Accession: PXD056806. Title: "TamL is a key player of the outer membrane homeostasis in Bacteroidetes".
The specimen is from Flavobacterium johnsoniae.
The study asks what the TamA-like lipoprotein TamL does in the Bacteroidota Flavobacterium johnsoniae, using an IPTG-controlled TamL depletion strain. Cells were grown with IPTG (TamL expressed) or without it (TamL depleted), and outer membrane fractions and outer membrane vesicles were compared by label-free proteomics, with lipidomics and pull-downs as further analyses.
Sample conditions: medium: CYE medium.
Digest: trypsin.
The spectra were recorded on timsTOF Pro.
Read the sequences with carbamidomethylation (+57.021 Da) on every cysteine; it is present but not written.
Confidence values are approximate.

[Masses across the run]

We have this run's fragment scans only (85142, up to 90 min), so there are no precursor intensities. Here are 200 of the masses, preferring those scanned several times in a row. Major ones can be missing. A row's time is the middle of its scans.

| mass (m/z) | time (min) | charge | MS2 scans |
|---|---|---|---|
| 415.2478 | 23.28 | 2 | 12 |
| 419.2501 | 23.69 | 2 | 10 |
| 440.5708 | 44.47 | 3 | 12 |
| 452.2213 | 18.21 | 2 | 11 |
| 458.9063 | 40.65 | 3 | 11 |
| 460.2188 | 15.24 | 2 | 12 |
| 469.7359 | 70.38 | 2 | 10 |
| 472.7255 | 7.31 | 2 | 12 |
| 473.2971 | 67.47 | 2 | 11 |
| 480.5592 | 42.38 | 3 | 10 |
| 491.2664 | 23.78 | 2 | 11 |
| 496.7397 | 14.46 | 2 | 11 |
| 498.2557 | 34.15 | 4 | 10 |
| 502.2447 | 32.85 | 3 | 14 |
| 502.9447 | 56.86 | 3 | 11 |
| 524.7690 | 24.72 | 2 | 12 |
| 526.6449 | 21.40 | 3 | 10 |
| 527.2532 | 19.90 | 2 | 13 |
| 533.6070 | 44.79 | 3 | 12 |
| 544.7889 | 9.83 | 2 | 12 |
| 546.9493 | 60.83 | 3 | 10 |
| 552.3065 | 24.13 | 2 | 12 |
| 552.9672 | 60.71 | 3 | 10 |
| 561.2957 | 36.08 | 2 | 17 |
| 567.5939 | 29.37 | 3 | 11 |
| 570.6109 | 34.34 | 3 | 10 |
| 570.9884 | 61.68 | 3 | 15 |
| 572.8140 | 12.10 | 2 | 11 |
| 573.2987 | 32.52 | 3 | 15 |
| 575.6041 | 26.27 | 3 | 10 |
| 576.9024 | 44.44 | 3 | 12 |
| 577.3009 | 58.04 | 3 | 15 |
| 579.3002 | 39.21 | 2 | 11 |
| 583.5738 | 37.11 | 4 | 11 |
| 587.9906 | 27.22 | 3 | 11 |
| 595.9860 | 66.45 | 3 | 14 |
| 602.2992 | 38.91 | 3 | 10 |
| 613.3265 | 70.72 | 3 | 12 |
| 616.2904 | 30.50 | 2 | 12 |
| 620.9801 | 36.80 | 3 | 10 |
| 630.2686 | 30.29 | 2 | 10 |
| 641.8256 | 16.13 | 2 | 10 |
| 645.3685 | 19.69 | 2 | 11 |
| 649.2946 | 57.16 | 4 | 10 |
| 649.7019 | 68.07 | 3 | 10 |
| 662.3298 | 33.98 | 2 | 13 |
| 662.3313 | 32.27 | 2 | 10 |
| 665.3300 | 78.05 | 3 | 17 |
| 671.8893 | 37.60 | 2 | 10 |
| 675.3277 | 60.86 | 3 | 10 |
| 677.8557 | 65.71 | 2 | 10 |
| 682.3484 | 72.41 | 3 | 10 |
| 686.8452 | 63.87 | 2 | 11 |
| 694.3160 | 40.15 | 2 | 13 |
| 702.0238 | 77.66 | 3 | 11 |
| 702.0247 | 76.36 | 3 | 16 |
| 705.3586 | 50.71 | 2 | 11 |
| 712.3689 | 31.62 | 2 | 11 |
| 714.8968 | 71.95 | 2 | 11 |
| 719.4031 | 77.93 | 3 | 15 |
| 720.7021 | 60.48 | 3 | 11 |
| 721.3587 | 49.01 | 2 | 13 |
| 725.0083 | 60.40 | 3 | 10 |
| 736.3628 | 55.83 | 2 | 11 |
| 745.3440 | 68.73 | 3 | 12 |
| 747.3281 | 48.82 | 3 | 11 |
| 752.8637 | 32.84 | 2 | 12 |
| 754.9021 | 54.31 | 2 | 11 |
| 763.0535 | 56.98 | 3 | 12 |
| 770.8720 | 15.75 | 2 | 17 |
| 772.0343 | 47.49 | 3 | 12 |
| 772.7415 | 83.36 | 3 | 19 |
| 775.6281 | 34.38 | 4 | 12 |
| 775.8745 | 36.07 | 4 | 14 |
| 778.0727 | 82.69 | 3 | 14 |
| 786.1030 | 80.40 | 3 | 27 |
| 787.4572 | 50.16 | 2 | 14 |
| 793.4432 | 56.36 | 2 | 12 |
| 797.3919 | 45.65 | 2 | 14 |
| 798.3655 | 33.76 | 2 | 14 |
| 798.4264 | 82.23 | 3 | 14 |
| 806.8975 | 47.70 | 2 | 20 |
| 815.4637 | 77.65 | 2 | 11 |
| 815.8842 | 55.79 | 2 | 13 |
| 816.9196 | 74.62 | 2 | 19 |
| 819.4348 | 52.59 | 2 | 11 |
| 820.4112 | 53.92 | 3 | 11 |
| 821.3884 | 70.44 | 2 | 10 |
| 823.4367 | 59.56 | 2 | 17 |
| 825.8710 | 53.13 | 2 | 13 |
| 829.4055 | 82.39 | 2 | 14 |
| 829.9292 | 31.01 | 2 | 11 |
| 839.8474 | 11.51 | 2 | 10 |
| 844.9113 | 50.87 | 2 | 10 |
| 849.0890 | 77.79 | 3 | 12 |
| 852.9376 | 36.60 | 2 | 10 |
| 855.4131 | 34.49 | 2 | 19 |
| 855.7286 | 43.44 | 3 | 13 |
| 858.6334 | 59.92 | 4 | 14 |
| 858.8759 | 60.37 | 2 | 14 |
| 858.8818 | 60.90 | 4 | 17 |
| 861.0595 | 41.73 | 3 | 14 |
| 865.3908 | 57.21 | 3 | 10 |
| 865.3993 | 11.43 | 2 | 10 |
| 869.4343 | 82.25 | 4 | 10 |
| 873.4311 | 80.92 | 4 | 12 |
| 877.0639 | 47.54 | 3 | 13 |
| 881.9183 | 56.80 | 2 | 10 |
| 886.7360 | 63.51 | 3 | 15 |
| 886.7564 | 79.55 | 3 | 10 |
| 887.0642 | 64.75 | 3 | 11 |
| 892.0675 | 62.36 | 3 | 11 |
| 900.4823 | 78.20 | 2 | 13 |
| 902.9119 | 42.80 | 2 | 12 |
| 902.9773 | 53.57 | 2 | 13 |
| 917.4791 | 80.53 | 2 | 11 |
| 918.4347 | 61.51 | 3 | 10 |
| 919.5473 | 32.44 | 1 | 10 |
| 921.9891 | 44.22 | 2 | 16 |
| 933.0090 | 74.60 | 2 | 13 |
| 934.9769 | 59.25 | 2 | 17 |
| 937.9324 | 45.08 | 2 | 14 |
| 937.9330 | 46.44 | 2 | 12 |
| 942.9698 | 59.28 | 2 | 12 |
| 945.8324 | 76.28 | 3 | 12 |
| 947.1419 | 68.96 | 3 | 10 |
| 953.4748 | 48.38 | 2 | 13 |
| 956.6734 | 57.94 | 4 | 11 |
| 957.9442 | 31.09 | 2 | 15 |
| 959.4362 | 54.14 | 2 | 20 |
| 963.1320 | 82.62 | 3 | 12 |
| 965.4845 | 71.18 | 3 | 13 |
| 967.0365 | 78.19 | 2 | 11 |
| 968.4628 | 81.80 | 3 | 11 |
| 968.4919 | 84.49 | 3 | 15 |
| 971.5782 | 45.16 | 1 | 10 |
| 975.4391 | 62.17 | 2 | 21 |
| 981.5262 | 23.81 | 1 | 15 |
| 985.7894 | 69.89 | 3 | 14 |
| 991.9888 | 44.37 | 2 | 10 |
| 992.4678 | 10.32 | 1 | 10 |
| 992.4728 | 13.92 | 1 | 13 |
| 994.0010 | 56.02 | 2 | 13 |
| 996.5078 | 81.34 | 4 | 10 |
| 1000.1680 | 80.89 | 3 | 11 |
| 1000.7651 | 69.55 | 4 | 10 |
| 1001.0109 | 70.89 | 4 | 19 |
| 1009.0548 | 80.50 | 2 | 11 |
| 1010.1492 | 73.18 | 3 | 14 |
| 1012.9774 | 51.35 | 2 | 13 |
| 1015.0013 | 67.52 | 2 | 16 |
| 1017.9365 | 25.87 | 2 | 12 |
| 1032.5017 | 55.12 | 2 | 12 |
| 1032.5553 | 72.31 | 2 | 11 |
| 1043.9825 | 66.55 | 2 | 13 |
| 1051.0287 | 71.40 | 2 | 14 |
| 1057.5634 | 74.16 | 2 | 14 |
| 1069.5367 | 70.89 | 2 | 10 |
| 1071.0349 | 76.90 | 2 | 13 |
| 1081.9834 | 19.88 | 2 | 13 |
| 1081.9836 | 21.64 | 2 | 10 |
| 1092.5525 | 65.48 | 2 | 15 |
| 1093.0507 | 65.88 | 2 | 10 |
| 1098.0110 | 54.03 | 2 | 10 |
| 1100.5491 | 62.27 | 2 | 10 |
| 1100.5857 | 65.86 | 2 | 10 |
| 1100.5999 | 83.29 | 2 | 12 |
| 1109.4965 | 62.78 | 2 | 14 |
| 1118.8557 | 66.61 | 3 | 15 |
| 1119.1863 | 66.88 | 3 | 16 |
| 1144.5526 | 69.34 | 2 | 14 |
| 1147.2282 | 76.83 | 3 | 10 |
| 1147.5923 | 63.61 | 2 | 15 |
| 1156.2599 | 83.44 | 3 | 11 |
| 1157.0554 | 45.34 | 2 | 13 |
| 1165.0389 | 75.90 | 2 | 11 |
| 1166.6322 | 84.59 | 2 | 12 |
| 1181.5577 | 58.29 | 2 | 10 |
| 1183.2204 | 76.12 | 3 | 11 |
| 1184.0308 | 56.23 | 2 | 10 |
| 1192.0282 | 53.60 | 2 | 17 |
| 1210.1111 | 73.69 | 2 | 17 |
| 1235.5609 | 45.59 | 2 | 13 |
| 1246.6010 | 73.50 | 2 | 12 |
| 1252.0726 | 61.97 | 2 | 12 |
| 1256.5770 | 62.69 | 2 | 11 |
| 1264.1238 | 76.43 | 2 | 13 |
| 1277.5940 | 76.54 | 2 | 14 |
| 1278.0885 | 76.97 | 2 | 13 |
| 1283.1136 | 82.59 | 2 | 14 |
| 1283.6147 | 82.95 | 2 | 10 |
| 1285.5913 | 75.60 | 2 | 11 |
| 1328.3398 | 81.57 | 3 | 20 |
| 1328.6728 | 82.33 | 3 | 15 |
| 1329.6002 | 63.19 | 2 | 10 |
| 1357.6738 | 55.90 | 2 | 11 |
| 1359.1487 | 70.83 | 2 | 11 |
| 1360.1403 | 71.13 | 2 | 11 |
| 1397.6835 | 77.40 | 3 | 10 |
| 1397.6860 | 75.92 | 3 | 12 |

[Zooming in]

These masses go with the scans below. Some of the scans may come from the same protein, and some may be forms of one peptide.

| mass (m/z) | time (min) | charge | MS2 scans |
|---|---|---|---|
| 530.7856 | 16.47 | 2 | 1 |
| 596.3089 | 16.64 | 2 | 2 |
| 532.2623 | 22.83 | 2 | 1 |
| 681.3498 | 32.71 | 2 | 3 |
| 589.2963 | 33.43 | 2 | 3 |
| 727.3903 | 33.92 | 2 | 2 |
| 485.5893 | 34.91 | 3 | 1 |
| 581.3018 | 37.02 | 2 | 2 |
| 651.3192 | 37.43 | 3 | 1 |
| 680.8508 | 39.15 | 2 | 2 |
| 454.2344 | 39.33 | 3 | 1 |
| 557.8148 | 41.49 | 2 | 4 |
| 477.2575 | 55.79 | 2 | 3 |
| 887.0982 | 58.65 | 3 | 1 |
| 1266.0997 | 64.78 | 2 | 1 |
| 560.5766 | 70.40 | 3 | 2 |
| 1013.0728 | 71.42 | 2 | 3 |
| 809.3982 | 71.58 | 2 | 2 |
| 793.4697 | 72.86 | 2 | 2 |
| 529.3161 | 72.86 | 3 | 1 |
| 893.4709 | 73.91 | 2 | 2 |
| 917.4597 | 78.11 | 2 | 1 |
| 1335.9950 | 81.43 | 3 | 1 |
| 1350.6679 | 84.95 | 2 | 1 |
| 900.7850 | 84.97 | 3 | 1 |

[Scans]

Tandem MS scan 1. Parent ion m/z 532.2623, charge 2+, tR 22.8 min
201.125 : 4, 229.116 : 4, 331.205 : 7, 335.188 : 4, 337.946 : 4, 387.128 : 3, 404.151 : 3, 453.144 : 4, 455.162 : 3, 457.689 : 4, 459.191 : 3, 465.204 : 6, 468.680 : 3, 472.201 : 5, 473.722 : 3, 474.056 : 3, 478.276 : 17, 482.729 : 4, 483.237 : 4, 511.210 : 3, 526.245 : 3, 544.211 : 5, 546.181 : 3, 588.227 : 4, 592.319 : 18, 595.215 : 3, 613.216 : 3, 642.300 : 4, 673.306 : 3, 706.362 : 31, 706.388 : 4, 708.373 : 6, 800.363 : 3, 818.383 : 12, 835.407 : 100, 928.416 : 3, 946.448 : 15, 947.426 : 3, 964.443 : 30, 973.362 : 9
Ion assignments: 331.21 -> y3 +GVR; 478.28 -> y4 +F; 592.32 -> y5 +N; 706.36 -> y6 +N; 835.41 -> y7 +E; 964.44 -> y8 +E; 482.73 -> y8++; 229.12 -> b2 +VE; 472.20 -> b4 +EN; 818.38 -> y7-NH3; 946.45 -> y8-H2O; 947.43 -> y8-NH3; 473.72 -> y8-H2O++; 201.13 -> a2
Interpretation: VEENNFGVR [0.99]

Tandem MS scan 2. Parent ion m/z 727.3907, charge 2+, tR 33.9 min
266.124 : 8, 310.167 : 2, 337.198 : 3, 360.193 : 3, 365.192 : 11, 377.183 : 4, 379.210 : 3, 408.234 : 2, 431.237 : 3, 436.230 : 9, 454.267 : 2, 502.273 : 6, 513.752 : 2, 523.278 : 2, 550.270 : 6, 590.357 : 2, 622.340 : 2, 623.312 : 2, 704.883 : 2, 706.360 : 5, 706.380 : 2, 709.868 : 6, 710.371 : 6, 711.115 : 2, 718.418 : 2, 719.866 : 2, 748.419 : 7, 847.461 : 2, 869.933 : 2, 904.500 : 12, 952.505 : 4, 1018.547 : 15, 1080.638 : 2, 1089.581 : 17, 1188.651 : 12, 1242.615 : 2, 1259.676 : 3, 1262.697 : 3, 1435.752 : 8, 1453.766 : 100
Ion assignments: 360.19 -> y3 +ANR; 431.24 -> y4 +A; 502.27 -> y5 +A; 748.42 -> y7 +FV; 904.50 -> y9 +GV; 1018.55 -> y10 +N; 1089.58 -> y11 +A; 1188.65 -> y12 +V; 1259.68 -> y13 +A; 266.12 -> b3 +GHA; 365.19 -> b4 +V; 436.23 -> b5 +A; 550.27 -> b6 +N; 706.36 -> b8 +GV; 952.51 -> b10 +FV; 337.20 -> a4; 408.23 -> a5; 1453.77 -> prec; 379.21 -> int HAVA
Interpretation: GHAVANGVFVAAANR [0.99]

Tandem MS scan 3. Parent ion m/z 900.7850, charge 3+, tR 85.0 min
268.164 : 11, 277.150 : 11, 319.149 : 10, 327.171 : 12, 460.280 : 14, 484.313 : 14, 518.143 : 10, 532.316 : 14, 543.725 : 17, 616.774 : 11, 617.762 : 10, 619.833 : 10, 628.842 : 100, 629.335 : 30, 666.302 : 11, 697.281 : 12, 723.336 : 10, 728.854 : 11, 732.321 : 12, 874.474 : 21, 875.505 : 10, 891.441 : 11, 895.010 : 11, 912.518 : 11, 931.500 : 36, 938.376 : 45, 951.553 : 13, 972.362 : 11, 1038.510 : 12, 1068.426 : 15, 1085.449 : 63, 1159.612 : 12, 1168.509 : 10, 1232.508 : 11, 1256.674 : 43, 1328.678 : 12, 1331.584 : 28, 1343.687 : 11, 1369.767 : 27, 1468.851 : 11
Ion assignments: 460.28 -> y4; 874.47 -> y8; 931.50 -> y9 +G; 1159.61 -> y11 +DI; 1256.67 -> y12 +P; 628.84 -> y12++; 1369.77 -> y13 +L; 1468.85 -> y14 +V; 277.15 -> b2 +YL; 938.38 -> b9; 1085.45 -> b10 +F; 1232.51 -> b11 +F; 1331.58 -> b12 +V; 619.83 -> y12-H2O++
Interpretation: YLSGDTDADFFVLPDIGTEIAAIEK [0.90]

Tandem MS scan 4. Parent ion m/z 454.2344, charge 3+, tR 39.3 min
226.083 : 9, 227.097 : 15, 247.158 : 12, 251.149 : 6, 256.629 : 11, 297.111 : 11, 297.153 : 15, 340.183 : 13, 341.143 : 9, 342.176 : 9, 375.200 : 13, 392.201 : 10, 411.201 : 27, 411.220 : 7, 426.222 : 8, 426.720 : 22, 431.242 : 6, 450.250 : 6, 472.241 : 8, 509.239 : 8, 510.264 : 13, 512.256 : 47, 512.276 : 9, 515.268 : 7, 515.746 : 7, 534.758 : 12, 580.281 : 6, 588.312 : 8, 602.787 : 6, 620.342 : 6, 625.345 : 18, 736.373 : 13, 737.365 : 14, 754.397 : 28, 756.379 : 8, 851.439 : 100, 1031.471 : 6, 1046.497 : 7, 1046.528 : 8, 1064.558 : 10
Ion assignments: 375.20 -> y3 +EAR; 512.26 -> y4 +H; 256.63 -> y4++; 625.35 -> y5 +I; 754.40 -> y6 +E; 851.44 -> y7 +P; 426.22 -> y7++; 1064.56 -> y9 +NV; 297.15 -> b3 +PAQ; 411.20 -> b4 +N; 510.26 -> b5 +V; 736.37 -> b7 +PE; 737.37 -> y6-NH3; 1046.53 -> y9-H2O; 251.15 -> int IH; 342.18 -> int QNV; 509.24 -> int EIHE
Interpretation: PAQNVPEIHEAR [0.99]

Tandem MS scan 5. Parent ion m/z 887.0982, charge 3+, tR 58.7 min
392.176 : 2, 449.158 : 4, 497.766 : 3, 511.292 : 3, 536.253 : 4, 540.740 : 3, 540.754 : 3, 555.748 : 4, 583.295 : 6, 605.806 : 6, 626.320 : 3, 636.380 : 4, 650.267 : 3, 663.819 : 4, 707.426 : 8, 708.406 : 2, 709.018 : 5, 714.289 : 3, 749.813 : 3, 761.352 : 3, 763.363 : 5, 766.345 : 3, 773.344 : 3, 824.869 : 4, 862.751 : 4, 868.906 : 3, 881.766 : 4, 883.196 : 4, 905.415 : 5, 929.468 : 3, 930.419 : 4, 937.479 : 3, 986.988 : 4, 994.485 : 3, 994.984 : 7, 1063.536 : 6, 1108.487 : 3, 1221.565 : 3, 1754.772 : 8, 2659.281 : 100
Ion assignments: 636.38 -> y5; 707.43 -> y6 +A; 497.77 -> y9++ +GTE; 605.81 -> y11++ +TD; 536.25 -> b5; 1108.49 -> b10; 1221.57 -> b11 +I; 824.87 -> b15-NH3++; 2659.28 -> prec
Interpretation: MAGIYHNSAYIIDTDGTEAGLYRK [0.90]

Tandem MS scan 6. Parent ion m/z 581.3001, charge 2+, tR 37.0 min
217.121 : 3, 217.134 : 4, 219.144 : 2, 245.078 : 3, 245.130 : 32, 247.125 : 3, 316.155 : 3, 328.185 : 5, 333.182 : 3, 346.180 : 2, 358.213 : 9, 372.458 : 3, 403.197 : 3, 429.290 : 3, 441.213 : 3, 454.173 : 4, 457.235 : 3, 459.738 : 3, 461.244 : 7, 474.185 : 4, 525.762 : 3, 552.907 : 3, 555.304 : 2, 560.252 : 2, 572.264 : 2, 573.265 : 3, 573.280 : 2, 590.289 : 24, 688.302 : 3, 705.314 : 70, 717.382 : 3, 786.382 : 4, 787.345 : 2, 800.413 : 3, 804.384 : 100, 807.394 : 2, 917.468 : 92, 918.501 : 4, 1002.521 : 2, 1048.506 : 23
Ion assignments: 333.18 -> y3 +TGR; 461.24 -> y4 +Q; 590.29 -> y5 +E; 705.31 -> y6 +D; 804.38 -> y7 +V; 917.47 -> y8 +I; 1048.51 -> y9 +M; 245.13 -> b2 +IM; 358.21 -> b3 +I; 573.27 -> y5-NH3; 786.38 -> y7-H2O; 787.35 -> y7-NH3; 217.13 -> a2; 245.08 -> int DE; 328.19 -> int IVD; 474.19 -> int DEQT
Interpretation: IMIVDEQTGR [0.99]

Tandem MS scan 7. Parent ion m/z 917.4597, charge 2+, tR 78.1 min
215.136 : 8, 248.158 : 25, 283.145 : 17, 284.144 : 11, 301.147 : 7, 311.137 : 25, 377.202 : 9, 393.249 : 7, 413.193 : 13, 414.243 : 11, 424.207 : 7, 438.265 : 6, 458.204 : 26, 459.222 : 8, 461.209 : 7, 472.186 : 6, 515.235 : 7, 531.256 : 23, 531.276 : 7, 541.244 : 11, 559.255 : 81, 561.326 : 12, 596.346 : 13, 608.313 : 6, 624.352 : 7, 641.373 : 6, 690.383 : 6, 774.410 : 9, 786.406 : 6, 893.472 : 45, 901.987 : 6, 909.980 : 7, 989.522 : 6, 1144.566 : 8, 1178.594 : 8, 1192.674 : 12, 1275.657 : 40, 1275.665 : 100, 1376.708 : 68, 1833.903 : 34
Ion assignments: 248.16 -> y2 +TK; 377.20 -> y3 +E; 561.33 -> y5 +AI; 893.47 -> y8 +GFQ; 1178.59 -> y11 +GDL; 1275.66 -> y12 +P; 1376.71 -> y13 +T; 311.14 -> b2 +FY; 458.20 -> b3 +F; 559.26 -> b4 +T; 989.52 -> y9-NH3; 541.24 -> b4-H2O; 283.15 -> a2; 531.26 -> a4; 1833.90 -> prec
Interpretation: FYFTPGDLGFQAIETK [0.99]

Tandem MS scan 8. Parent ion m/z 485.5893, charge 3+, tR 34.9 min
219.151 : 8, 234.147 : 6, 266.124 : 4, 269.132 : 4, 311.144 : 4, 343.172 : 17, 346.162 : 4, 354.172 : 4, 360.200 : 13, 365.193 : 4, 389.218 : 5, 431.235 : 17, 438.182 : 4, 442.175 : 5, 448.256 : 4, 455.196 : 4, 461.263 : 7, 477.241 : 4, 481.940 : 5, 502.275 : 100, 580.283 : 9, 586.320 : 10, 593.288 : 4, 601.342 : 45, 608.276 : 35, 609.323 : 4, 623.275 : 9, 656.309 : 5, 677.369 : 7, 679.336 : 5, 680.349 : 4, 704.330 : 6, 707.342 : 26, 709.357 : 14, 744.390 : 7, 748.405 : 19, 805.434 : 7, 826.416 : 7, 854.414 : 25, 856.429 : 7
Compared with scan 2, this peptide measures about 0.98 Da heavier. Shared peaks include that scan's b3, b4, y3, y4, y5 and y7. Moved by the same mass: that scan's b8 to 707.34.
Ion assignments: 360.20 -> y3 +ANR; 431.24 -> y4 +A; 502.28 -> y5 +A; 601.34 -> y6 +V; 748.41 -> y7 +F; 266.12 -> b3 +GHA; 365.19 -> b4 +V; 608.28 -> b7 +AN(+0.98)G; 707.34 -> b8 +V; 354.17 -> b8++; 854.41 -> b9 +F; 477.24 -> b10++ +V; 343.17 -> y3-NH3; 580.28 -> a7; 826.42 -> a9; 389.22 -> int FVAA
Interpretation: GHAVAN(+0.98)GVFVAAANR [0.95]

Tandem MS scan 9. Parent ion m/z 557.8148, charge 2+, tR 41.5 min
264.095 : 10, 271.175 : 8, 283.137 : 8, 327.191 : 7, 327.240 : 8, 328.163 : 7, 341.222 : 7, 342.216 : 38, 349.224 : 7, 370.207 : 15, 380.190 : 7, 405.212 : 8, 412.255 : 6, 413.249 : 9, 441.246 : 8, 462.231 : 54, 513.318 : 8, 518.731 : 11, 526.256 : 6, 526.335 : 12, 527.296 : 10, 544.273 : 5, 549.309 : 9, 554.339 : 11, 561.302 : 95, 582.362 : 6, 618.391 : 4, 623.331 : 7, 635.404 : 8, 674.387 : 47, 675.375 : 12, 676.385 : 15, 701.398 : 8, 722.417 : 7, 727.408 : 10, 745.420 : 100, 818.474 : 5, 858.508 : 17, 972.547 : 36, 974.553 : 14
Ion assignments: 405.21 -> y3 +TER; 462.23 -> y4 +G; 561.30 -> y5 +V; 674.39 -> y6 +I; 745.42 -> y7 +A; 858.51 -> y8 +L; 972.55 -> y10 +GG; 370.21 -> b5; 441.25 -> b6 +A; 554.34 -> b7 +I; 544.27 -> y5-NH3; 727.41 -> y7-H2O; 342.22 -> a5; 413.25 -> a6; 526.34 -> a7; 549.31 -> prec-NH3++; 341.22 -> int AIVG
Interpretation: AAGGLAIVGTER [0.99]

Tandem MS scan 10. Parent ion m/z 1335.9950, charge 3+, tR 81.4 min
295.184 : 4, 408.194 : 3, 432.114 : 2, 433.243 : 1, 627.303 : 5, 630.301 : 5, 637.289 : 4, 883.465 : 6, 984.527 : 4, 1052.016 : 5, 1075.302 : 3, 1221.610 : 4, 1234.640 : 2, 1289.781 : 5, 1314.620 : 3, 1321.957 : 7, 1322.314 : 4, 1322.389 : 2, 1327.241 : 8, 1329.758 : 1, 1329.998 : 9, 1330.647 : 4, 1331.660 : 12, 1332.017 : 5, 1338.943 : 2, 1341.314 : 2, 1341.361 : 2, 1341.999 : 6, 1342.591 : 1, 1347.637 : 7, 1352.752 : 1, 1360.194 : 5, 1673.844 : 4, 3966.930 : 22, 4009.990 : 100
Ion assignments: no assignments
Interpretation: not identified

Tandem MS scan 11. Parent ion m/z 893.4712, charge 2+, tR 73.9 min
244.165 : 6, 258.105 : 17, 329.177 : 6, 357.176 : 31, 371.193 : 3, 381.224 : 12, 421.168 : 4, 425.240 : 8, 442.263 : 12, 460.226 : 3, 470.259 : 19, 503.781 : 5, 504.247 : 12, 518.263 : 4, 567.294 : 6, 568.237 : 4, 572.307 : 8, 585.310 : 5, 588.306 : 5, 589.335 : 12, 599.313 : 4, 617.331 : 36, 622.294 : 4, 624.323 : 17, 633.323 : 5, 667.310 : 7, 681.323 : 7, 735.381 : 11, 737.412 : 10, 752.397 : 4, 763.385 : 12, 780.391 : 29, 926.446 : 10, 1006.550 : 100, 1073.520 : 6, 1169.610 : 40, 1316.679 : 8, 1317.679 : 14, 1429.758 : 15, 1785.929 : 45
Ion assignments: 244.17 -> y2 +PK; 381.22 -> y3 +H; 624.32 -> y5 +GW; 737.41 -> y6 +I; 1006.55 -> y9 +PTA; 503.78 -> y9++; 1169.61 -> y10 +Y; 585.31 -> y10++; 1316.68 -> y11 +F; 1429.76 -> y12 +L; 258.11 -> b3 +GAE; 357.18 -> b4 +V; 470.26 -> b5 +L; 617.33 -> b6 +F; 780.39 -> b7 +Y; 599.31 -> b6-H2O; 442.26 -> a5; 589.34 -> a6; 752.40 -> a7; 1785.93 -> prec
Interpretation: GAEVLFYPTAIGWHPK [0.99]

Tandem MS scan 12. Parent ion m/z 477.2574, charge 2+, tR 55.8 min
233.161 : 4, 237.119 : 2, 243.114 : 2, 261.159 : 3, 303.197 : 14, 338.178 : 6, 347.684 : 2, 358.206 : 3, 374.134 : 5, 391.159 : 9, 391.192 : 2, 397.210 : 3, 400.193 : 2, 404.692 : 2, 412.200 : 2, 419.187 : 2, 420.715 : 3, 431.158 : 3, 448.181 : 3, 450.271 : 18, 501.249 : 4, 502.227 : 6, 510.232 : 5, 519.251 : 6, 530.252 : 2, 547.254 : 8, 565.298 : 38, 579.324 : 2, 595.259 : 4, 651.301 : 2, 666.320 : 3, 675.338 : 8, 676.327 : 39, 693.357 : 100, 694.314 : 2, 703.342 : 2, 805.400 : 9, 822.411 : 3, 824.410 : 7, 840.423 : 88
Ion assignments: 303.20 -> y3 +GVK; 450.27 -> y4 +F; 565.30 -> y5 +D; 693.36 -> y6 +Q; 840.42 -> y7 +F; 420.72 -> y7++; 261.16 -> b2 +LF; 651.30 -> b5 +QDF; 675.34 -> y6-H2O; 676.33 -> y6-NH3; 338.18 -> y6-H2O++; 822.41 -> y7-H2O; 412.20 -> y7-NH3++; 233.16 -> a2; 391.16 -> int FQD; 448.18 -> int QDFG
Interpretation: LFQDFGVK [0.99]

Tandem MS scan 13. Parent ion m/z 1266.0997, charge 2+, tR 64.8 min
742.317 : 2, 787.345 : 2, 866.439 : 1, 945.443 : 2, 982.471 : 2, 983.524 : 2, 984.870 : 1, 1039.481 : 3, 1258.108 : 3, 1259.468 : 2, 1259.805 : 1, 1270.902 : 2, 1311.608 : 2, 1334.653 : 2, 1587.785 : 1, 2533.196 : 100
Ion assignments: 866.44 -> y8; 787.35 -> b7; 945.44 -> b9 +SA; 1334.65 -> b12 +YII
Interpretation: MAGIYHNSAYIIDTDGTEAGLYR [0.60]; or another sequence or form [0.40]

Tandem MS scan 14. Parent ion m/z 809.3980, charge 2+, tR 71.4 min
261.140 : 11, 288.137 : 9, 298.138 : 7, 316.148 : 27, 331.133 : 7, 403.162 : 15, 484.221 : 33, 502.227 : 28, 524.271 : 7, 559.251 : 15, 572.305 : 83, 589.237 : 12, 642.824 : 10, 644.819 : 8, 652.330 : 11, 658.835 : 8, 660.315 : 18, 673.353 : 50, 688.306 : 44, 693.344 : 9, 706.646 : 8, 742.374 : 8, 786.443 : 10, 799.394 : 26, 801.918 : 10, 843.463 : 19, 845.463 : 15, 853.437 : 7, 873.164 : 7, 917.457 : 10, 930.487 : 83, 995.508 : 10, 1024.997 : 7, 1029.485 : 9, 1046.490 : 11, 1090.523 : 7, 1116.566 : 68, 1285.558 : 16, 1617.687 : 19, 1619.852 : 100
Ion assignments: 572.31 -> y5; 673.35 -> y6 +T; 786.44 -> y7 +L; 843.46 -> y8 +G; 930.49 -> y9 +S; 1116.57 -> y10 +W; 316.15 -> b3 +VDT; 502.23 -> b4 +W; 688.31 -> b5 +W; 1046.49 -> b9; 642.82 -> y11-H2O++; 693.34 -> y12-H2O++; 298.14 -> b3-H2O; 484.22 -> b4-H2O; 660.32 -> a5; 403.16 -> int DTW; 589.24 -> int DTWW
Interpretation: VDTWWSGLTPAEQK [0.99]

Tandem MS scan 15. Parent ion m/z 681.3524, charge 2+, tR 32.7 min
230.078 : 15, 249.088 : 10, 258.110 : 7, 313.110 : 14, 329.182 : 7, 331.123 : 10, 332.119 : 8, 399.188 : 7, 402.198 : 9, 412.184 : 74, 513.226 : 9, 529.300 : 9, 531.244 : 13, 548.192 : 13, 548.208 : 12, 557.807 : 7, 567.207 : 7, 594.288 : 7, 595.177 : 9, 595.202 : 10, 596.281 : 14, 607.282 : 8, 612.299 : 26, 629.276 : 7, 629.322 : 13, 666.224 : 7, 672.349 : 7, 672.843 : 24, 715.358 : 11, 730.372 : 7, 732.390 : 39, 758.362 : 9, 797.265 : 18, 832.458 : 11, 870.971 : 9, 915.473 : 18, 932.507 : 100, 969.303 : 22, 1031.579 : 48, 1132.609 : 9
Ion assignments: 732.39 -> y7; 932.51 -> y9 +TV; 1031.58 -> y10 +V; 1132.61 -> y11 +T; 230.08 -> b2 +ND; 331.12 -> b3 +T; 531.24 -> b5 +VT; 758.36 -> b7 +VQ; 715.36 -> y7-NH3; 915.47 -> y9-NH3; 557.81 -> y11-H2O++; 313.11 -> b3-H2O; 412.18 -> b4-H2O; 513.23 -> b5-H2O; 612.30 -> b6-H2O; 730.37 -> a7; 672.35 -> prec-H2O++; 672.84 -> prec-NH3++; 258.11 -> int QE; 329.18 -> int TVQ
Interpretation: NDTVTVQEVATGK [0.99]

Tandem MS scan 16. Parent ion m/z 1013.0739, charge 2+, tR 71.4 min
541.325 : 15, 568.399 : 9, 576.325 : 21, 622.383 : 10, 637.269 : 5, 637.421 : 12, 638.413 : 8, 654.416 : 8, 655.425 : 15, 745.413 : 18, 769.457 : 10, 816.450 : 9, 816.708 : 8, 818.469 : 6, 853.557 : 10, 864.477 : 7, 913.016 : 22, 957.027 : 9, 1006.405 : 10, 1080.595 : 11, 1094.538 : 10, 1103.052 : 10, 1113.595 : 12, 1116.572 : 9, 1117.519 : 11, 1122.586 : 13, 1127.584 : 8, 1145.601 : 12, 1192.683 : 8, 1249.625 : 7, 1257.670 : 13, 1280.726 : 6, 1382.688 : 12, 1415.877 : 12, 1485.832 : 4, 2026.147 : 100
Ion assignments: 745.41 -> y6; 816.45 -> y7 +A; 1257.67 -> y11; 913.02 -> y16++; 541.33 -> b5; 654.42 -> b6 +L; 1280.73 -> b12; 1127.58 -> y10-NH3
Interpretation: ISVIQLNLNDVAENNLKK [0.90]

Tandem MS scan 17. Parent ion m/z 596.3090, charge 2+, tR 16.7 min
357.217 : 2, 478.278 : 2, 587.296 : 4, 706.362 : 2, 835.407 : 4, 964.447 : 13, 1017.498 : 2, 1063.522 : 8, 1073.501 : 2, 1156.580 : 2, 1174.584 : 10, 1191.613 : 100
Against scan 1, the neutral mass is about 128.09 Da heavier. Recurring here: scan 1's y4, y6, y7 and y8. Moved by the same mass: scan 1's b2 to 357.22 (b3 here).
Ion assignments: 478.28 -> y4; 706.36 -> y6 +NN; 835.41 -> y7 +E; 964.45 -> y8 +E; 1063.52 -> y9 +V; 357.22 -> b3 +KVE; 1017.50 -> b9; 587.30 -> prec-H2O++; 1191.61 -> prec
Interpretation: KVEENNFGVR [0.99]

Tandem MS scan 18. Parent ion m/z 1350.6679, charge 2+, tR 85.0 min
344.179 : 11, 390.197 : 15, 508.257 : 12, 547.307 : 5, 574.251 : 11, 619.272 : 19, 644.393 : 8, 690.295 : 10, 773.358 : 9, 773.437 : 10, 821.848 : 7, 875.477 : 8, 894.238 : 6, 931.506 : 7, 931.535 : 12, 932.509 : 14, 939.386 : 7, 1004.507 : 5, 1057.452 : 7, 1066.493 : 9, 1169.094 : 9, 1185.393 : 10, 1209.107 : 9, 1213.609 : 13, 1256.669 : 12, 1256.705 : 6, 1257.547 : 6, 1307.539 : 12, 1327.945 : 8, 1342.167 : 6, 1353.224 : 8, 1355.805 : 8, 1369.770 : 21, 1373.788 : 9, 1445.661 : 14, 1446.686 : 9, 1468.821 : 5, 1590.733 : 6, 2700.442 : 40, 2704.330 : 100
Same neutral mass as scan 3, in a different charge state and at about the same time. The peaks in common include that scan's y9, y12 and y14.
Ion assignments: 644.39 -> y6; 773.44 -> y7 +E; 931.51 -> y9 +GT; 1256.67 -> y12 +PDI; 1468.82 -> y14 +VL; 619.27 -> b6-H2O
Interpretation: YLSGDTDADFFVLPDIGTEIAAIEK [0.90]

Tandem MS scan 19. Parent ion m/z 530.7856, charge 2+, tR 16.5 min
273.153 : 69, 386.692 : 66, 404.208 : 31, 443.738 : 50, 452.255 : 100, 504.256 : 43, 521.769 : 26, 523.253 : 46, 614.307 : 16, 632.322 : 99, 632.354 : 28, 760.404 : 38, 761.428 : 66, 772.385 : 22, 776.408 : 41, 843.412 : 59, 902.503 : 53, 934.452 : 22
Ion assignments: 404.21 -> y4; 632.32 -> y6 +VE; 760.40 -> y7 +K; 902.50 -> y9 +AA; 772.39 -> b8; 386.69 -> b8++; 843.41 -> b9 +A; 614.31 -> y6-H2O; 521.77 -> prec-H2O++
Interpretation: SAAAKVEDAAK [0.99]

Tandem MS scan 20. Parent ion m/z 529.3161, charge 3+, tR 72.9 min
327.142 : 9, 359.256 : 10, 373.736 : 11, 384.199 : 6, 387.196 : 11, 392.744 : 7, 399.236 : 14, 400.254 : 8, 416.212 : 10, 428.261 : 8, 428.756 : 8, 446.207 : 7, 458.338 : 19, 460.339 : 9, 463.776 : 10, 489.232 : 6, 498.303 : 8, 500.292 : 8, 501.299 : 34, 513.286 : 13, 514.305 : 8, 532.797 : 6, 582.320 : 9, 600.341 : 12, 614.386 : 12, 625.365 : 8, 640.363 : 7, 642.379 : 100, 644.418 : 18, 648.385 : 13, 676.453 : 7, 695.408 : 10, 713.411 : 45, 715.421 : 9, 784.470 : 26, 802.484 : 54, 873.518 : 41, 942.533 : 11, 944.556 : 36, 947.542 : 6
Ion assignments: 458.34 -> y4; 644.42 -> y5 +W; 802.48 -> y7 +GT; 873.52 -> y8 +A; 944.56 -> y9 +A; 416.21 -> b4; 642.38 -> b6 +LI; 713.41 -> b7 +A; 784.47 -> b8 +A; 942.53 -> b10 +GT; 392.74 -> y7-H2O++; 428.26 -> y8-H2O++; 428.76 -> y8-NH3++; 463.78 -> y9-H2O++; 625.37 -> b6-NH3; 695.41 -> b7-H2O; 614.39 -> a6; 399.24 -> int WVL
Interpretation: KAESLIAAGTWVLVK [0.90]

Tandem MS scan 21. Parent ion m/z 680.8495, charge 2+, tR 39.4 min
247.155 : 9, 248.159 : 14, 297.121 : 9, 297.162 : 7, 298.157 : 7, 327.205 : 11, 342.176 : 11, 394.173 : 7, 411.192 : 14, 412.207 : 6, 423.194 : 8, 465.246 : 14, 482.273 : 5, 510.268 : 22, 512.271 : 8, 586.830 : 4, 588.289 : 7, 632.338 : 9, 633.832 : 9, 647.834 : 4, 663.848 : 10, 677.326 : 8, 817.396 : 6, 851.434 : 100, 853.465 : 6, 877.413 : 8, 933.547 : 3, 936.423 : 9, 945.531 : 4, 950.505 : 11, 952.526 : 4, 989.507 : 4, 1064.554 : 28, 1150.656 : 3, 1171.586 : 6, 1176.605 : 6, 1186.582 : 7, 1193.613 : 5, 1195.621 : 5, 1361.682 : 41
The same neutral mass as scan 4, at another charge and at about the same time. Recurring here: scan 4's b4, b5, y7 and y9.
Ion assignments: 851.43 -> y7; 950.51 -> y8 +V; 1064.55 -> y9 +N; 632.34 -> y11++ +AQ; 411.19 -> b4; 510.27 -> b5 +V; 1186.58 -> b11; 588.29 -> y10-NH3++; 394.17 -> b4-NH3; 482.27 -> a5; 342.18 -> int QNV; 677.33 -> int PEIHEA
Interpretation: PAQNVPEIHEAR [0.85]; or another sequence or form [0.15]

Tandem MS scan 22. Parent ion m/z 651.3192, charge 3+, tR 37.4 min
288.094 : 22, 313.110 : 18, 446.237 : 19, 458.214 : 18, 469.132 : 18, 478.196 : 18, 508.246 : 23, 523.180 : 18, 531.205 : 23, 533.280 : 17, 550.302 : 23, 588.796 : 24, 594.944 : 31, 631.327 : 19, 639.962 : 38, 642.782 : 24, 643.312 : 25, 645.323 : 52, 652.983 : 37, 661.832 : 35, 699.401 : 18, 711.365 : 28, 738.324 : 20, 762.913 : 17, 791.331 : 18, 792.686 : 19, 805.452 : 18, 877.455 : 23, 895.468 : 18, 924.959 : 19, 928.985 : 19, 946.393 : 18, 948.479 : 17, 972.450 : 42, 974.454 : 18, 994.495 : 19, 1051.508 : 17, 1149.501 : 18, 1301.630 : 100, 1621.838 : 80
Ion assignments: 508.25 -> y4; 533.28 -> y10++; 661.83 -> y12++ +QE; 711.37 -> y13++ +V; 1621.84 -> y15 +VT; 948.48 -> y9-H2O; 588.80 -> y11-H2O++; 313.11 -> b3-H2O; 645.32 -> prec-H2O+++
Interpretation: NDTVTVQEVATGKTETMK [0.90]

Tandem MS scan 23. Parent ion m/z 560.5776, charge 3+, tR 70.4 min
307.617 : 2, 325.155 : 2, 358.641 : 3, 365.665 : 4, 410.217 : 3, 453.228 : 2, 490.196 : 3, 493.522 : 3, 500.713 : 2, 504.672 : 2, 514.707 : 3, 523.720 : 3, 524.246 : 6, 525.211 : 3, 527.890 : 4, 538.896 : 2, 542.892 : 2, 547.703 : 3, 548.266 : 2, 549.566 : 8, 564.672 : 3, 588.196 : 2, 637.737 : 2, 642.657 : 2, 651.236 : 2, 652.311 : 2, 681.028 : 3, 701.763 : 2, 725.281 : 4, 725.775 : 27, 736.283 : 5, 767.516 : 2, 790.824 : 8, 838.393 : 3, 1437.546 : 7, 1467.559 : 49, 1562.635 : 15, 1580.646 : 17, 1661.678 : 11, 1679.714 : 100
Ion assignments: no assignments
Interpretation: no peptide assigned

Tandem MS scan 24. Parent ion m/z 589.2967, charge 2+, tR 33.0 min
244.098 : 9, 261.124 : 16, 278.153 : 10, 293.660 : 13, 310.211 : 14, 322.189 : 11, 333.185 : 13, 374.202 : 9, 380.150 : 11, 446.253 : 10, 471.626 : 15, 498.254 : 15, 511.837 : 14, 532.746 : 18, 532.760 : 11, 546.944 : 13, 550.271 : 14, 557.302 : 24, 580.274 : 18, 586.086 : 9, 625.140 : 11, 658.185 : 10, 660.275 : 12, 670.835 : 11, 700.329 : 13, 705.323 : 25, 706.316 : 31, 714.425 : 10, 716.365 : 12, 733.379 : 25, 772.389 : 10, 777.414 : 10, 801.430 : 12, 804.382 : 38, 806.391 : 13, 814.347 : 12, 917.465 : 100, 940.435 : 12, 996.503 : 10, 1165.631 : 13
Compared with scan 6, this peptide measures about 15.99 Da heavier. Recurring here: that scan's y3, y6, y7 and y8. Moved by the same mass: that scan's b2 to 261.12.
Ion assignments: 333.19 -> y3 +TGR; 705.32 -> y6 +DEQ; 804.38 -> y7 +V; 917.47 -> y8 +I; 532.76 -> y9++ +M(+15.99); 261.12 -> b2 +IM(+15.99); 310.21 -> b3-CH4SO
Interpretation: IM(+15.99)IVDEQTGR [0.99]

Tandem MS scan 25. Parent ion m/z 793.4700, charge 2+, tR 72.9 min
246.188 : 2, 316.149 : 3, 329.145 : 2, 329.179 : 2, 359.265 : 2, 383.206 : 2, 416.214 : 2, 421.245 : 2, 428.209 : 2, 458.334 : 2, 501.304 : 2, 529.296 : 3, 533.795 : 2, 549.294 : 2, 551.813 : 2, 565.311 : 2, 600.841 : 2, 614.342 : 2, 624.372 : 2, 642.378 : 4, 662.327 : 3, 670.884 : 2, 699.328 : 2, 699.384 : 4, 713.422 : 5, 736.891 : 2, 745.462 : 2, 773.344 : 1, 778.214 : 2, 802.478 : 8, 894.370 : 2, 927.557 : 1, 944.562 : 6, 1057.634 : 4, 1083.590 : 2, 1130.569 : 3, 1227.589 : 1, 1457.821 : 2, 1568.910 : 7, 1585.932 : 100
Same neutral mass as scan 20, in a different charge state and at about the same time. Recurring here: that scan's b4, b6, b7, y4, y7 and y9.
Ion assignments: 359.27 -> y3 +LVK; 458.33 -> y4 +V; 745.46 -> y6 +TW; 802.48 -> y7 +G; 944.56 -> y9 +AA; 1057.63 -> y10 +I; 1457.82 -> y14; 329.18 -> b3 +KAE; 416.21 -> b4 +S; 529.30 -> b5 +L; 642.38 -> b6 +I; 713.42 -> b7 +A; 421.25 -> b9++ +AG; 614.34 -> b12++ +TWV; 670.88 -> b13++ +L; 624.37 -> b6-H2O; 501.30 -> a5; 1585.93 -> prec
Interpretation: KAESLIAAGTWVLVK [0.99]

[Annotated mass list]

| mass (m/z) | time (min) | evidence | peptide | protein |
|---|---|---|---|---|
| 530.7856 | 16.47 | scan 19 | SAAAKVEDAAK | Lipoprotein (A0A1J7BT76) |
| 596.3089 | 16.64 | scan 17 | KVEENNFGVR | secA |
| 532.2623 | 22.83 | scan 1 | VEENNFGVR | secA |
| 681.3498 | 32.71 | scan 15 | NDTVTVQEVATGK | secA |
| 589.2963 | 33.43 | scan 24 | IM(+15.99)IVDEQTGR | secA |
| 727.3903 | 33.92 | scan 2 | GHAVANGVFVAAANR | Nitrilase/cyanide hydratase and apolipoprotein N-acyltransferase (A5FEE2) |
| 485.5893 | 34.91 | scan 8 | GHAVAN(+0.98)GVFVAAANR | Nitrilase/cyanide hydratase and apolipoprotein N-acyltransferase (A5FEE2) |
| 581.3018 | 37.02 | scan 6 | IMIVDEQTGR | secA |
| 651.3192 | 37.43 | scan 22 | NDTVTVQEVATGKTETMK | secA |
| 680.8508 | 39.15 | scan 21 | PAQNVPEIHEAR | secA |
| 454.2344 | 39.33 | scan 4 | PAQNVPEIHEAR | secA |
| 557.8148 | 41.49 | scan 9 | AAGGLAIVGTER | secA |
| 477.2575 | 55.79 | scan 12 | LFQDFGVK | secA |
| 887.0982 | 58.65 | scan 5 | MAGIYHNSAYIIDTDGTEAGLYRK | Nitrilase/cyanide hydratase and apolipoprotein N-acyltransferase (A5FEE2) |
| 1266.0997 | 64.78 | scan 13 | MAGIYHNSAYIIDTDGTEAGLYR (uncertain) | Nitrilase/cyanide hydratase and apolipoprotein N-acyltransferase (A5FEE2), if the peptide is right |
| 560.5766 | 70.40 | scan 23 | unassigned | - |
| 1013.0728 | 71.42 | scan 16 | ISVIQLNLNDVAENNLKK | Nitrilase/cyanide hydratase and apolipoprotein N-acyltransferase (A5FEE2) |
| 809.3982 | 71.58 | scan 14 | VDTWWSGLTPAEQK | Uncharacterized protein (A5FEL3) |
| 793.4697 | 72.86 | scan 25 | KAESLIAAGTWVLVK | secA |
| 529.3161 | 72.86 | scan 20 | KAESLIAAGTWVLVK | secA |
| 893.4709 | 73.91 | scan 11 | GAEVLFYPTAIGWHPK | Nitrilase/cyanide hydratase and apolipoprotein N-acyltransferase (A5FEE2) |
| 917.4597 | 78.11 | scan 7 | FYFTPGDLGFQAIETK | Nitrilase/cyanide hydratase and apolipoprotein N-acyltransferase (A5FEE2) |
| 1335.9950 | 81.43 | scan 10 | unassigned | - |
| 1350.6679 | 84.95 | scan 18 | YLSGDTDADFFVLPDIGTEIAAIEK | secA |
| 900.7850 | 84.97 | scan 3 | YLSGDTDADFFVLPDIGTEIAAIEK | secA |

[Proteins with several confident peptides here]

- Scans 1, 3, 4, 6, 9, 12, 15, 17, 18, 20, 21, 22, 24 and 25: 10 peptides of Protein translocase subunit SecA (secA, A5F9W6). These scans cover residues 437-461, 476-483, 513-522, 701-712, 784-793, 1021-1032, 1080-1097 and 1100-1114 of its 1114 residues.
- Scans 2, 5, 7, 8, 11 and 16: 5 peptides of Nitrilase/cyanide hydratase and apolipoprotein N-acyltransferase (Fjoh_3416, A5FEE2). These scans cover residues 8-25, 95-118, 131-146, 171-186 and 205-219 of its 296 residues. Scan 13 may belong here too.